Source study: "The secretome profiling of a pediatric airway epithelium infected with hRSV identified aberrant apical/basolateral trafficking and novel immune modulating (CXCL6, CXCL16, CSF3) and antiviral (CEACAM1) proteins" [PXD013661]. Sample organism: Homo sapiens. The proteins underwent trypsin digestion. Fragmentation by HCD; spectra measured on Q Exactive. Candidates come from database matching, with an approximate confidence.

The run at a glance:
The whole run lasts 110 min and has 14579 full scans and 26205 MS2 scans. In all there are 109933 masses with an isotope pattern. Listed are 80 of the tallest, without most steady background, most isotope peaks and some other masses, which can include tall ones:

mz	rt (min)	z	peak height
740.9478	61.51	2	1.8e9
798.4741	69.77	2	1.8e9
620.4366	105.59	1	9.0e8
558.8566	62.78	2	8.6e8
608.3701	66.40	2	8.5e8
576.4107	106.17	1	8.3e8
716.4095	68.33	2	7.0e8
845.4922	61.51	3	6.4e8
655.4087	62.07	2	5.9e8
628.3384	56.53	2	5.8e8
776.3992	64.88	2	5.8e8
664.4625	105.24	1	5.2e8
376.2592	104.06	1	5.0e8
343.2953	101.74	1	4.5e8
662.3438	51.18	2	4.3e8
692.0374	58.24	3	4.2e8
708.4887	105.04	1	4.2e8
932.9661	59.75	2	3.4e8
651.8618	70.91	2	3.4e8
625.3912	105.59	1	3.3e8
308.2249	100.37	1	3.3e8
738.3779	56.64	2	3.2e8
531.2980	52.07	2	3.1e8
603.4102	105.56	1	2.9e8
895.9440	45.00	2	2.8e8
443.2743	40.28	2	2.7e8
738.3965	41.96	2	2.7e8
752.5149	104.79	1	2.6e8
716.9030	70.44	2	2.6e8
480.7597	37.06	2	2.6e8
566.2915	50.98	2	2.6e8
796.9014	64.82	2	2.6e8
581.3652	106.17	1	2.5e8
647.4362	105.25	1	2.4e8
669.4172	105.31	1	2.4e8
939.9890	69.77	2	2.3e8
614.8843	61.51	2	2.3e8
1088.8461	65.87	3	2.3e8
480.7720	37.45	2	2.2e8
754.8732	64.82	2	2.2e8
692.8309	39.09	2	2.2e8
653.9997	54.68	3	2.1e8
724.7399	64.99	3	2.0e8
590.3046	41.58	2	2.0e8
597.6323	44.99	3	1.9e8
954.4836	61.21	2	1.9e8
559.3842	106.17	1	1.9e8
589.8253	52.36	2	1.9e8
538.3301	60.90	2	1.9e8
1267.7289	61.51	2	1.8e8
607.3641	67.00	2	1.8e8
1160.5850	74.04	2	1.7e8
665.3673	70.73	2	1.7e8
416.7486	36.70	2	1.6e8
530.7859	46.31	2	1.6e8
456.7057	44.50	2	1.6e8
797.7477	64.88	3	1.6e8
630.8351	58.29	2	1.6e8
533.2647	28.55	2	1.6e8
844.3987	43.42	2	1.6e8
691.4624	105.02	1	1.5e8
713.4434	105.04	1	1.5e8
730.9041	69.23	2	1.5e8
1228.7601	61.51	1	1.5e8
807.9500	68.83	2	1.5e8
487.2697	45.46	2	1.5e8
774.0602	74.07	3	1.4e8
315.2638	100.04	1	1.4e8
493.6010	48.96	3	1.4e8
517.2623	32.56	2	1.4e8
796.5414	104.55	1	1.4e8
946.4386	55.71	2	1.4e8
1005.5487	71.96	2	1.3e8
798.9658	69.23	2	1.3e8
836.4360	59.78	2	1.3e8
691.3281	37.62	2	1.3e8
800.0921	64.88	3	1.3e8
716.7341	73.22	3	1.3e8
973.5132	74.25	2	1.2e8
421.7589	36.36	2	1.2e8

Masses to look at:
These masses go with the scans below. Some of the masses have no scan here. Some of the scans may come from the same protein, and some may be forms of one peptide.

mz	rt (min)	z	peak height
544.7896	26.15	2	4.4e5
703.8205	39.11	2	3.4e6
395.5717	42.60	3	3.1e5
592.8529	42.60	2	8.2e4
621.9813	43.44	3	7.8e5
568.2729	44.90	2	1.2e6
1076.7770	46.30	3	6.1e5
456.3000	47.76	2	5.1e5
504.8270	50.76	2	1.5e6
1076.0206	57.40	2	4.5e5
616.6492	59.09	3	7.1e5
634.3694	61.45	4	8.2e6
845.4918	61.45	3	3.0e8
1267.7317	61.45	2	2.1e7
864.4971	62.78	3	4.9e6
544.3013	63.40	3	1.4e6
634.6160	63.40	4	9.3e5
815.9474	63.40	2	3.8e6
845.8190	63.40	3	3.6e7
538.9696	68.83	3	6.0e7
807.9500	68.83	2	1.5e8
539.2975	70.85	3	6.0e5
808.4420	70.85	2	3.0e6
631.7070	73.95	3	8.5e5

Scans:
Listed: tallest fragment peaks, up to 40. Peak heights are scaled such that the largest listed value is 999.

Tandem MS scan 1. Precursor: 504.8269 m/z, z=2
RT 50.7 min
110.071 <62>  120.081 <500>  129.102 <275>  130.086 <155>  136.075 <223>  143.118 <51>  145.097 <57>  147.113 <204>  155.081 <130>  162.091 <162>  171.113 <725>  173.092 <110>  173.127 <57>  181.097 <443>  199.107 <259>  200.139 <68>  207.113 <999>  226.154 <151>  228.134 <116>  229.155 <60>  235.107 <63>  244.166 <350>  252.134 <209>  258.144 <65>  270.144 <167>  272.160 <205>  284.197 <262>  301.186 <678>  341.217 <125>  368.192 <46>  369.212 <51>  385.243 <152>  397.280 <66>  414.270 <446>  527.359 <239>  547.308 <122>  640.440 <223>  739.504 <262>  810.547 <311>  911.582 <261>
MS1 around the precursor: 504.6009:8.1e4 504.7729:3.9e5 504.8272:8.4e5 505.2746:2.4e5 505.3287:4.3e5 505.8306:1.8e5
Suggested sequence: PTAVLILGPK
Certainty: near certain, 99%
From: BPI fold-containing family B member 1 (BPIFB1, Q8TDL5)
Fragment assignments:
ion	m/z
a2	171.113
y3	301.186
y4	414.270
b2-H2O	181.097
y2	244.166
y8	810.547
y1-H2O	129.102
y7	739.504
internal AVL	284.197
y9	911.582
b2	199.107
y5	527.359
y6	640.440
b3-H2O	252.134
internal TAV	272.160
y1	147.113
b3	270.144
y1-NH3	130.086
internal TAVL	385.243
y2-H2O	226.154
internal GP	155.081
a4	341.217
internal TA	173.092
internal AVLI	397.280
internal TA-CO	145.097
b4	369.212

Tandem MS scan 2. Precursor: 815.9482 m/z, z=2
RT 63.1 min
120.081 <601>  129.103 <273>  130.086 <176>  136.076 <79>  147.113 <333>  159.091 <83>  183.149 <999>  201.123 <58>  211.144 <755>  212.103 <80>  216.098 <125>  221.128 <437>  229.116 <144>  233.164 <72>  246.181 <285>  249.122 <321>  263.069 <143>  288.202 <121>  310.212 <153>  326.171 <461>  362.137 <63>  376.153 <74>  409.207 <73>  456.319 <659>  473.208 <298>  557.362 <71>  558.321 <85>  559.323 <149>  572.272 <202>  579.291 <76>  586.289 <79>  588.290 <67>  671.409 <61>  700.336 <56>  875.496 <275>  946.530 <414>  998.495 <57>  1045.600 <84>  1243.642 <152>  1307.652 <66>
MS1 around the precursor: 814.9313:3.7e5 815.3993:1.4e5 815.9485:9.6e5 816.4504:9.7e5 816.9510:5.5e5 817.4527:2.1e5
Suggested sequence: IPLDM(ox)VAGFNTPLVK
Certainty: near certain, 99%
From: BPI fold-containing family B member 1 (BPIFB1, Q8TDL5)
Fragment assignments:
ion	m/z
a2	183.149
b2	211.144
y4	456.319
imm F	120.081
internal PLD	326.171
y9	946.530
y1	147.113
internal PLDM(ox)	473.208
y2	246.181
y8	875.496
y1-H2O	129.103
internal PLDM(ox)V	572.272
y1-NH3	130.086
internal PLV	310.212
internal LD	229.116
internal DM(ox)	263.069
internal NT	216.098
y10	1045.600
b5	586.289
internal LDM(ox)	376.153
y5	557.362
y12	1307.652
internal DM(ox)V	362.137
y6	671.409
internal LD-CO	201.123

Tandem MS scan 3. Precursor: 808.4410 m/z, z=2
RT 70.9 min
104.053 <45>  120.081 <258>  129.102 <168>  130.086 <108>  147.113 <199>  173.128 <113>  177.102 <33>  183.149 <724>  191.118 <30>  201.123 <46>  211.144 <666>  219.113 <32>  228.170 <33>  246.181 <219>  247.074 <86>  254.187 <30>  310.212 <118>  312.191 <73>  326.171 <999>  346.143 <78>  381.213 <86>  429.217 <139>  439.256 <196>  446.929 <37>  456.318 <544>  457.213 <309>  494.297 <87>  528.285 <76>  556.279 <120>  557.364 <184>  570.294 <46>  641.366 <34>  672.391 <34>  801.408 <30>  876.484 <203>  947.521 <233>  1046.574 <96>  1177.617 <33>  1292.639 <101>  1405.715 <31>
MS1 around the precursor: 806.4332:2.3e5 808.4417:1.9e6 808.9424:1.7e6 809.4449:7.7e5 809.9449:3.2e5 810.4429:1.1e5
Against scan 2, the neutral mass is about 15.01 Da lighter. The peaks in common include that scan's b2, y1, y2, y4 and y5. Moved by the same mass: scan 2's y12 to 1292.639.
Suggested sequence: IPLDMVAGFN(deam)TPLVK
Certainty: near certain, 99%
From: BPI fold-containing family B member 1 (BPIFB1, Q8TDL5)
Fragment assignments:
ion	m/z
internal PLD	326.171
a2	183.149
b2	211.144
y4	456.318
internal PLDM	457.213
imm F	120.081
y9	947.521
y2	246.181
y8	876.484
y1	147.113
b4	439.256
y5	557.364
y1-H2O	129.102
internal PLDMV	556.279
internal PLV	310.212
y1-NH3	130.086
y12	1292.639
y10	1046.574
internal DM	247.074
internal DMV	346.143
internal TPL	312.191
b5	570.294
imm M	104.053
y6	672.391
y2-H2O	228.170
y11	1177.617
y13	1405.715

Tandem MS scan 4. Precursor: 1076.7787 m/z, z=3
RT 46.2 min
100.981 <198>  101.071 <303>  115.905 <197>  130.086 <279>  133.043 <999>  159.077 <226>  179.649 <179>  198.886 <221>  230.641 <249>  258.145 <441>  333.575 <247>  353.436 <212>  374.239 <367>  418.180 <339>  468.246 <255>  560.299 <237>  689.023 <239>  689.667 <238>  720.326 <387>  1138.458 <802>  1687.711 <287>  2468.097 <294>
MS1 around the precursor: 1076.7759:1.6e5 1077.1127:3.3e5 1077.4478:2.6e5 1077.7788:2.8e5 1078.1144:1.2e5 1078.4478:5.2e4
Suggested sequence: TGVC(cam)PELQADQNC(cam)TQEC(cam)VSDSEC(cam)ADNLK
Certainty: very likely, 90%
From: WAP four-disulfide core domain protein 2 (WFDC2, Q14508)
Fragment assignments:
ion	m/z
imm C(cam)	133.043
y10	1138.458
b3	258.145
y6	720.326
y3	374.239
b4	418.180
imm Q	101.071
y1-NH3	130.086
internal PELQ	468.246
y5	560.299
b2	159.077

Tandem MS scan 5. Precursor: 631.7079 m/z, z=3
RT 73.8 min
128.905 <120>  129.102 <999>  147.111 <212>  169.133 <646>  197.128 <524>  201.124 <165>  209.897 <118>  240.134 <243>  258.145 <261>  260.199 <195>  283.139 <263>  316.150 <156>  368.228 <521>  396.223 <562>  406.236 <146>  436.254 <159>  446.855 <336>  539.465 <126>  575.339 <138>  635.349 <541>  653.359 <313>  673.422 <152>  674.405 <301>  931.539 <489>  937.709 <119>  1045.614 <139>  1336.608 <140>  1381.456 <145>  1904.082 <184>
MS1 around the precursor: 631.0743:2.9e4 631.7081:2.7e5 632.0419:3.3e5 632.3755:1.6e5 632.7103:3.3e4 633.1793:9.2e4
Suggested sequence: EKPAGGIPVLGSLVN(deam)TVLK
Certainty: very likely, 85%
Could also be: none of these - long shot, 15%
From: BPI fold-containing family B member 1 (BPIFB1, Q8TDL5)
Fragment assignments:
ion	m/z
y1-H2O	129.102
internal PAGGI	396.223
b7-H2O	635.349
y9	931.539
b7	653.359
y6	674.405
internal PAGG	283.139
b2	258.145
b2-H2O	240.134
y1	147.111
y2	260.199
internal VN(deam)T	316.150
y5	575.339

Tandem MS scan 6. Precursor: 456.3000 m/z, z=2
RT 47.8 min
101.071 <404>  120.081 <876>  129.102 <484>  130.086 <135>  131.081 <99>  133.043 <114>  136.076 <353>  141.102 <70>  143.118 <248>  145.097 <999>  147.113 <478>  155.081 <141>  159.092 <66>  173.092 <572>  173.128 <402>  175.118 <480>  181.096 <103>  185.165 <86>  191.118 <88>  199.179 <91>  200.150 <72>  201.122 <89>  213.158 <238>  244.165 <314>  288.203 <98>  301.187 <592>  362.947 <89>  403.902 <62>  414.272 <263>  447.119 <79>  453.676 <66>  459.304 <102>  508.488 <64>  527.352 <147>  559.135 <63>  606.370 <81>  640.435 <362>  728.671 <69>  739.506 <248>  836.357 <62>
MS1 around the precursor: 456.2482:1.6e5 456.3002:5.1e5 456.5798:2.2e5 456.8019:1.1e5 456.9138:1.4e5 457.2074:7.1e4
Relative to scan 1, the neutral mass is about 97.05 Da lighter. Recurring here: scan 1's y1, y2, y3, y4, y5, y6 and y7. Shifted by that mass: that scan's b3 to 173.092 (b2 here).
Suggested sequence: TAVLILGPK
Certainty: near certain, 99%
From: BPI fold-containing family B member 1 (BPIFB1, Q8TDL5)
Fragment assignments:
ion	m/z
a2	145.097
y3	301.187
b2	173.092
y1-H2O	129.102
y1	147.113
y6	640.435
y2	244.165
y4	414.272
y7	739.506
internal VL	213.158
y5	527.352
b2-H2O	155.081
y1-NH3	130.086
internal VL-CO	185.165

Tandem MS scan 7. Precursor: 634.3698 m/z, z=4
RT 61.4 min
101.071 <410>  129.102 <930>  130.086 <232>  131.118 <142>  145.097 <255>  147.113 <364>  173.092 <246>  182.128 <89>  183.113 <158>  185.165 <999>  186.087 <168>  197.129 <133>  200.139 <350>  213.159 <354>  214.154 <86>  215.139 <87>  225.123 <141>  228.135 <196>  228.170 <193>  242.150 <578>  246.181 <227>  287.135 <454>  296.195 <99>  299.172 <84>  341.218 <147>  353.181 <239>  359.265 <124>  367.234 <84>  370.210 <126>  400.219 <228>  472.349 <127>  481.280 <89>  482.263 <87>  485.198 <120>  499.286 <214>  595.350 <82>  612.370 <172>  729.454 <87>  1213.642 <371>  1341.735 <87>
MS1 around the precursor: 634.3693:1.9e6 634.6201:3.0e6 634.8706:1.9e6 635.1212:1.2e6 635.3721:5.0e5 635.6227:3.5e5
Suggested sequence: VITANILQLQVKPSANDQELLVK
Certainty: very likely, 90%
From: BPI fold-containing family B member 1 (BPIFB1, Q8TDL5)
Fragment assignments:
ion	m/z
a2	185.165
y1-H2O	129.102
internal LQ	242.150
internal TAN	287.135
imm Q	101.071
y11	1213.642
y1	147.113
b2	213.159
internal NI-CO	200.139
internal TA-CO	145.097
internal TA	173.092
y1-NH3	130.086
internal ITAN	400.219
y2	246.181
b5	499.286
internal NI	228.135
y2-H2O	228.170
b6	612.370
internal AN	186.087
internal NIL	341.218
internal IT-H2O	197.129
y4	472.349
internal QLQ	370.210
y3	359.265
internal PSAND	485.198
b3-H2O	296.195
b5-H2O	481.280
y12	1341.735
internal IT	215.139
b5-NH3	482.263
y6	729.454
internal LQ-CO	214.154
internal ANI	299.172
b4-H2O	367.234
b6-NH3	595.350

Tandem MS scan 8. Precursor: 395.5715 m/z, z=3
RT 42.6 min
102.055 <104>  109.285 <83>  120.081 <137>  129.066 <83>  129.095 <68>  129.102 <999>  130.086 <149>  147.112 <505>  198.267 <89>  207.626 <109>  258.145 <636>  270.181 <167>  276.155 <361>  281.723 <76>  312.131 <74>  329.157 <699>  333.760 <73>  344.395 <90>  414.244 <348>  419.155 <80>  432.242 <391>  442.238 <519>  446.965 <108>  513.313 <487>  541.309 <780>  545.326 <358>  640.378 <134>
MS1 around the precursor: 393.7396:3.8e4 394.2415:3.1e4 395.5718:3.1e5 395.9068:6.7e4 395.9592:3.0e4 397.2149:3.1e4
Suggested sequence: GRDIVVLGVEK
Certainty: near certain, 99%
From: Proteasome subunit alpha type-7 (PSMA7, O14818)
Fragment assignments:
ion	m/z
y1-H2O	129.102
b5	541.309
b3	329.157
y2-H2O	258.145
b4	442.238
y1	147.112
a5	513.313
y4	432.242
y2	276.155
y5	545.326
a4	414.244
internal VLG	270.181
y1-NH3	130.086
b6	640.378
imm E	102.055
b3-NH3	312.131

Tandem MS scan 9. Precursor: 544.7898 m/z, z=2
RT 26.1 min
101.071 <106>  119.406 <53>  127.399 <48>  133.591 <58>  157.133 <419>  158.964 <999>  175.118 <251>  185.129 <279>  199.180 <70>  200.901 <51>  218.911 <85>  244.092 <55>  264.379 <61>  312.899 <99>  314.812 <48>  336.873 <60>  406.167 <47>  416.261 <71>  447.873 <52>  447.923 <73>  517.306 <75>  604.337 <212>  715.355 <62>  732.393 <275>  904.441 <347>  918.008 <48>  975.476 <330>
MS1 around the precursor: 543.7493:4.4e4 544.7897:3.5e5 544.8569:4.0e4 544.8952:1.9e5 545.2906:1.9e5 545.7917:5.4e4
Suggested sequence: IAGDQSTLQR
Certainty: near certain, 99%
From: Acid sphingomyelinase-like phosphodiesterase 3b (SMPDL3B, Q92485)
Fragment assignments:
ion	m/z
a2	157.133
y8	904.441
y9	975.476
b2	185.129
y6	732.393
y1	175.118
y5	604.337
imm Q	101.071
y4	517.306
y3	416.261
internal DQ	244.092

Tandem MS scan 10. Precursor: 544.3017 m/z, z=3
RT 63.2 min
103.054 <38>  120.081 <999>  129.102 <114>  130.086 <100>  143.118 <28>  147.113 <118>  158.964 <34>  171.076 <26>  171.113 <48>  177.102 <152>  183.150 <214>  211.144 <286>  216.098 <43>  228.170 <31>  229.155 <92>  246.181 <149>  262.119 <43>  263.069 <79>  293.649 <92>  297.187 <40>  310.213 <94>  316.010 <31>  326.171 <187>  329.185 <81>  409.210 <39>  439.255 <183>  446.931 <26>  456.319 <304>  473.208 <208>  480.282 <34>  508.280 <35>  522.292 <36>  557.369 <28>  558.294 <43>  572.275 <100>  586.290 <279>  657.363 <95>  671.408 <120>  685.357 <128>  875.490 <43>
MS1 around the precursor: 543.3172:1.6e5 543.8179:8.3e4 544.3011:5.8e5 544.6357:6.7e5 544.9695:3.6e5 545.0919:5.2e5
The same neutral mass as scan 2, in a different charge state and at about the same time. Recurring here: that scan's b2, b5, y1, y2, y4, y5, y6 and y8.
Suggested sequence: IPLDM(ox)VAGFNTPLVK
Certainty: near certain, 99%
From: BPI fold-containing family B member 1 (BPIFB1, Q8TDL5)
Fragment assignments:
ion	m/z
imm F	120.081
y4	456.319
b2	211.144
b5	586.290
a2	183.150
internal PLDM(ox)	473.208
internal PLD	326.171
b4	439.255
y2	246.181
b6	685.357
y6	671.408
y1	147.113
y1-H2O	129.102
internal PLDM(ox)V	572.275
y1-NH3	130.086
a6	657.363
internal PLV	310.213
y2-NH3	229.155
internal DM(ox)	263.069
internal VA	171.113
internal NT	216.098
y8	875.490
a5	558.294
internal FN	262.119
b5-CH4SO	522.292
y2-H2O	228.170
y5	557.369
internal VA-CO	143.118

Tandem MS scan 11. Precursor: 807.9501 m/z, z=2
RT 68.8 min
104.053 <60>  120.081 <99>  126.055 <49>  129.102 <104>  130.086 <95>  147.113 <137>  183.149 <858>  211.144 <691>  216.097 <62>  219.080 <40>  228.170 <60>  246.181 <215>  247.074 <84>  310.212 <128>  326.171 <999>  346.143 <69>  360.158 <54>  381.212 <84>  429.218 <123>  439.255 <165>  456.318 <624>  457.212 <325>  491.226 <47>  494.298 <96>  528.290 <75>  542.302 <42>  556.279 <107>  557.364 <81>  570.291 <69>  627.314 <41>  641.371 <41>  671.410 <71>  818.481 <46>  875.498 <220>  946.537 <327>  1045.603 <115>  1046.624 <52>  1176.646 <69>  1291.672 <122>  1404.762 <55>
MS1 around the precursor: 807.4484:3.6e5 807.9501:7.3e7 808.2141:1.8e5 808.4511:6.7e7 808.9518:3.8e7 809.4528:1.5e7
Against scan 3, the neutral mass is about 0.98 Da lighter. The peaks in common include that scan's b2, b4, b5, y1, y2, y4 and y5. Moved by the same mass: scan 3's y6 to 671.410, y8 to 875.498, y9 to 946.537, y10 to 1045.603, y11 to 1176.646.
Suggested sequence: IPLDMVAGFNTPLVK
Certainty: near certain, 99%
From: BPI fold-containing family B member 1 (BPIFB1, Q8TDL5)
Fragment assignments:
ion	m/z
internal PLD	326.171
a2	183.149
b2	211.144
y4	456.318
y9	946.537
internal PLDM	457.212
y8	875.498
y2	246.181
b4	439.255
y1	147.113
internal PLV	310.212
y12	1291.672
y10	1045.603
internal PLDMV	556.279
y1-H2O	129.102
imm F	120.081
y1-NH3	130.086
internal DM	247.074
y5	557.364
y6	671.410
internal DMV	346.143
y11	1176.646
b5	570.291
internal NT	216.097
imm M	104.053
y2-H2O	228.170
y13	1404.762
internal LDM	360.158
y7	818.481
a5	542.302
internal PLDMVA	627.314
internal DM-CO	219.080

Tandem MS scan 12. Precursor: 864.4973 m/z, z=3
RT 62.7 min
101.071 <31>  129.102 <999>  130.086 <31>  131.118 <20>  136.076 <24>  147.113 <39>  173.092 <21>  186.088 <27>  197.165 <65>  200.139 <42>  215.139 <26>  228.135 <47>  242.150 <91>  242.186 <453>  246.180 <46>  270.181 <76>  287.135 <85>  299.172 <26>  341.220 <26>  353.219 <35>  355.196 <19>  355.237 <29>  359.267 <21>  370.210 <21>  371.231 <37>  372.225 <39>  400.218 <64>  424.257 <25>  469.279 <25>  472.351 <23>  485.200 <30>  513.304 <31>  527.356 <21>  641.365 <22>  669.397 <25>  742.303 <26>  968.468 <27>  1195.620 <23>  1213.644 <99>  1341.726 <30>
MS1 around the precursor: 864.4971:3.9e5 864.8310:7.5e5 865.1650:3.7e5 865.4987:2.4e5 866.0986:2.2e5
Suggested sequence: (cam)-VITANILQLQVKPSANDQELLVK
Certainty: toss-up, 40%
Could also be: none of these - toss-up, 60%
From: BPI fold-containing family B member 1 (BPIFB1, Q8TDL5), if the peptide is right
Fragment assignments:
ion	m/z
a1	129.102
a2	242.186
y11	1213.644
internal LQ	242.150
internal TAN	287.135
b2	270.181
internal ITAN	400.218
internal NI	228.135
y2	246.180
internal NI-CO	200.139
y1	147.113
b3	371.231
b3-H2O	353.219
imm Q	101.071
y1-NH3	130.086
y12	1341.726
internal PSAND	485.200
internal ILQ	355.237
internal AN	186.088
internal NIL	341.220
internal IT	215.139
internal ANI	299.172
internal NILQ	469.279
b4-H2O	424.257
b6	669.397
y11-H2O	1195.620
y4	472.351
internal QLQ	370.210
y3	359.267
internal TA	173.092

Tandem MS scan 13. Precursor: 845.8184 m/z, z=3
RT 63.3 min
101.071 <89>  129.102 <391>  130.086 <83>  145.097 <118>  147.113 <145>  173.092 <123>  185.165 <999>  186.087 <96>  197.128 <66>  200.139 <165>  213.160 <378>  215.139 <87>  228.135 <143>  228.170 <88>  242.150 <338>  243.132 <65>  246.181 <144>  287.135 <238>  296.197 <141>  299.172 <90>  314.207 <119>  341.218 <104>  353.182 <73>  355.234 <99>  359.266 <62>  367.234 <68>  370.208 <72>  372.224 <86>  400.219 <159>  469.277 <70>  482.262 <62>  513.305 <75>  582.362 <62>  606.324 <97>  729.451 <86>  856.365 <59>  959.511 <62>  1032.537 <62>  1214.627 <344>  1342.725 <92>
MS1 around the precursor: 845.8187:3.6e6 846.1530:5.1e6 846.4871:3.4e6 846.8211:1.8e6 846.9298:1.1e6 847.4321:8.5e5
Compared with scan 7, the neutral mass is about 0.98 Da heavier. The peaks in common include that scan's b2, y1, y2, y3 and y6. Moved by the same mass: that scan's y11 to 1214.627, y12 to 1342.725.
Suggested sequence: VITANILQLQVKPSAN(deam)DQELLVK
Certainty: very likely, 85%
Could also be: none of these - long shot, 15%
From: BPI fold-containing family B member 1 (BPIFB1, Q8TDL5)
Fragment assignments:
ion	m/z
a2	185.165
y1-H2O	129.102
b2	213.160
y11	1214.627
internal LQ	242.150
internal TAN	287.135
internal NI-CO	200.139
internal ITAN	400.219
y1	147.113
y2	246.181
internal NI	228.135
b3-H2O	296.197
internal TA	173.092
b3	314.207
internal TA-CO	145.097
internal NIL	341.218
internal ILQ	355.234
internal AN	186.087
y12	1342.725
internal ANI	299.172
imm Q	101.071
y2-H2O	228.170
internal IT	215.139
y6	729.451
y1-NH3	130.086
internal QLQ	370.208
internal NILQ	469.277
b4-H2O	367.234
internal IT-H2O	197.128
internal EL	243.132
y8	959.511
y3	359.266
b5-NH3	482.262

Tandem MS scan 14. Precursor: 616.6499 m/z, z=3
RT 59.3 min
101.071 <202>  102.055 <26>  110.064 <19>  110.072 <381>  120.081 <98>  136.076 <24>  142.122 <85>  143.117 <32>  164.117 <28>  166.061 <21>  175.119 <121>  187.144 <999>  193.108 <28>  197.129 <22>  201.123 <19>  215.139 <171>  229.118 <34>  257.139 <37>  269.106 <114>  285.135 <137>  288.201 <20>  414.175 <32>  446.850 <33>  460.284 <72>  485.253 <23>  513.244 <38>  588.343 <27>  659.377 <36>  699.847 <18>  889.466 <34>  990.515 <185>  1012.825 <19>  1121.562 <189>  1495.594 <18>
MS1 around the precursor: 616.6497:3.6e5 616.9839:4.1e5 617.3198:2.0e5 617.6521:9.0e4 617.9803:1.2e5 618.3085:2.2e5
Suggested sequence: TIVEFHMTTEAQATIR
Certainty: near certain, 99%
From: BPI fold-containing family B member 1 (BPIFB1, Q8TDL5)
Fragment assignments:
ion	m/z
a2	187.144
imm H	110.072
imm Q	101.071
y10	1121.562
y9	990.515
b2	215.139
internal FH	285.135
y1	175.119
internal HM	269.106
imm F	120.081
y4	460.284
internal VEFH	513.244
internal FH-CO	257.139
y6	659.377
y8	889.466
internal VE	229.118
internal EFH	414.175
y5	588.343
imm E	102.055
b2-H2O	197.129
y2	288.201
internal VE-CO	201.123

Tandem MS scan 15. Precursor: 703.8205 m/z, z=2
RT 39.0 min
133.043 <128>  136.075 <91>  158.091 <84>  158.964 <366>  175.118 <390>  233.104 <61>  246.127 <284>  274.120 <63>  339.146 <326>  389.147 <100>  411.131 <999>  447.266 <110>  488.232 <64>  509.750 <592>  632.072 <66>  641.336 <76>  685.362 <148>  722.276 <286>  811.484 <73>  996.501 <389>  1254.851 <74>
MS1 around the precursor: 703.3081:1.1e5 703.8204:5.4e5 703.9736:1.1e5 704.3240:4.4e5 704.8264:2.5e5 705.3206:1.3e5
Suggested sequence: M(ox)EDSSRPSTPQR
Certainty: toss-up, 60%
Could also be: none of these - toss-up, 40%
From: Leiomodin-2 (LMOD2, Q6P5Q4), if the peptide is right
Fragment assignments:
ion	m/z
y1	175.118
b6	722.276
y6	685.362
y1-NH3	158.091

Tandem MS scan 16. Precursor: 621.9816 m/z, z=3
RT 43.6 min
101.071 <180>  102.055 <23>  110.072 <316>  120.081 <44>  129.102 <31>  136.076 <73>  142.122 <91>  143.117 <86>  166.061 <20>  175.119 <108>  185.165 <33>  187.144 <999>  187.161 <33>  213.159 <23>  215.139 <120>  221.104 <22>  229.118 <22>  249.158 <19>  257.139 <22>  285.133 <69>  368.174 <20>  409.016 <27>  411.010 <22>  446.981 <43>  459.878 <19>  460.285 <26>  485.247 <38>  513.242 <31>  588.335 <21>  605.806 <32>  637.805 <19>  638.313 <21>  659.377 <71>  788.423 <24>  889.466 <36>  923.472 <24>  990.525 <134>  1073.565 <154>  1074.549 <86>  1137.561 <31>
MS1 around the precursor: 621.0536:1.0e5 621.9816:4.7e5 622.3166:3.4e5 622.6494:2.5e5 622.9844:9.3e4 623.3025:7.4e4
Relative to scan 14, this peptide measures about 16.00 Da heavier. Shared peaks include that scan's b2, y1, y4, y5, y6, y8 and y9. Moved by the same mass: scan 14's y10 to 1137.561.
Suggested sequence: TIVEFHM(ox)TTEAQATIR
Certainty: near certain, 99%
From: BPI fold-containing family B member 1 (BPIFB1, Q8TDL5)
Fragment assignments:
ion	m/z
a2	187.144
imm H	110.072
imm Q	101.071
y9	990.525
b2	215.139
y1	175.119
y6	659.377
internal FH	285.133
imm F	120.081
y8	889.466
internal IV-CO	185.165
y11-CH4SO^2	605.806
internal VEFH	513.242
y10	1137.561
y4	460.285
y7	788.423
imm E	102.055
internal IV	213.159
internal VE	229.118
internal FH-CO	257.139
y5	588.335
y11^2	637.805

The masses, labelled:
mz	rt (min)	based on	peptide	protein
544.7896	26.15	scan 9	IAGDQSTLQR	SMPDL3B
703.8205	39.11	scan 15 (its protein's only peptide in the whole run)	M(ox)EDSSRPSTPQR (uncertain)	LMOD2, if the peptide is right (rests on one peptide)
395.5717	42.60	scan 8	GRDIVVLGVEK	PSMA7
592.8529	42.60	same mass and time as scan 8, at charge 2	GRDIVVLGVEK	PSMA7
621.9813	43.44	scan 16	TIVEFHM(ox)TTEAQATIR	BPIFB1
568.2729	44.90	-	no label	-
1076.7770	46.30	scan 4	TGVC(cam)PELQADQNC(cam)TQEC(cam)VSDSEC(cam)ADNLK	WFDC2
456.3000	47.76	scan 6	TAVLILGPK	BPIFB1
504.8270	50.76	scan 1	PTAVLILGPK	BPIFB1
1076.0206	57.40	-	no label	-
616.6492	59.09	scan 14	TIVEFHMTTEAQATIR	BPIFB1
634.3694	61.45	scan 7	VITANILQLQVKPSANDQELLVK	BPIFB1
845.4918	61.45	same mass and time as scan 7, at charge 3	VITANILQLQVKPSANDQELLVK	BPIFB1
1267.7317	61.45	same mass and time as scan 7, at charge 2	VITANILQLQVKPSANDQELLVK	BPIFB1
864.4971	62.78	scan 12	(cam)-VITANILQLQVKPSANDQELLVK (only a guess)	BPIFB1, if the peptide is right
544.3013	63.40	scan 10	IPLDM(ox)VAGFNTPLVK	BPIFB1
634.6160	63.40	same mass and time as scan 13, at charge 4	VITANILQLQVKPSAN(deam)DQELLVK	BPIFB1
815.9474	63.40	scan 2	IPLDM(ox)VAGFNTPLVK	BPIFB1
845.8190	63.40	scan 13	VITANILQLQVKPSAN(deam)DQELLVK	BPIFB1
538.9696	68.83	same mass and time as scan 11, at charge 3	IPLDMVAGFNTPLVK	BPIFB1
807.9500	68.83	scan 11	IPLDMVAGFNTPLVK	BPIFB1
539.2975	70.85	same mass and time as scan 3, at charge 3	IPLDMVAGFN(deam)TPLVK	BPIFB1
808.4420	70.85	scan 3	IPLDMVAGFN(deam)TPLVK	BPIFB1
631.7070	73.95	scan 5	EKPAGGIPVLGSLVN(deam)TVLK	BPIFB1

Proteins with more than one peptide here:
- Scans 1, 2, 3, 5, 6, 7, 10, 11, 13, 14 and 16: 6 peptides of BPI fold-containing family B member 1 (BPIFB1, Q8TDL5). These scans cover residues 25-34, 64-82 and 89-142 of its 484 residues. Scan 12 may belong here too.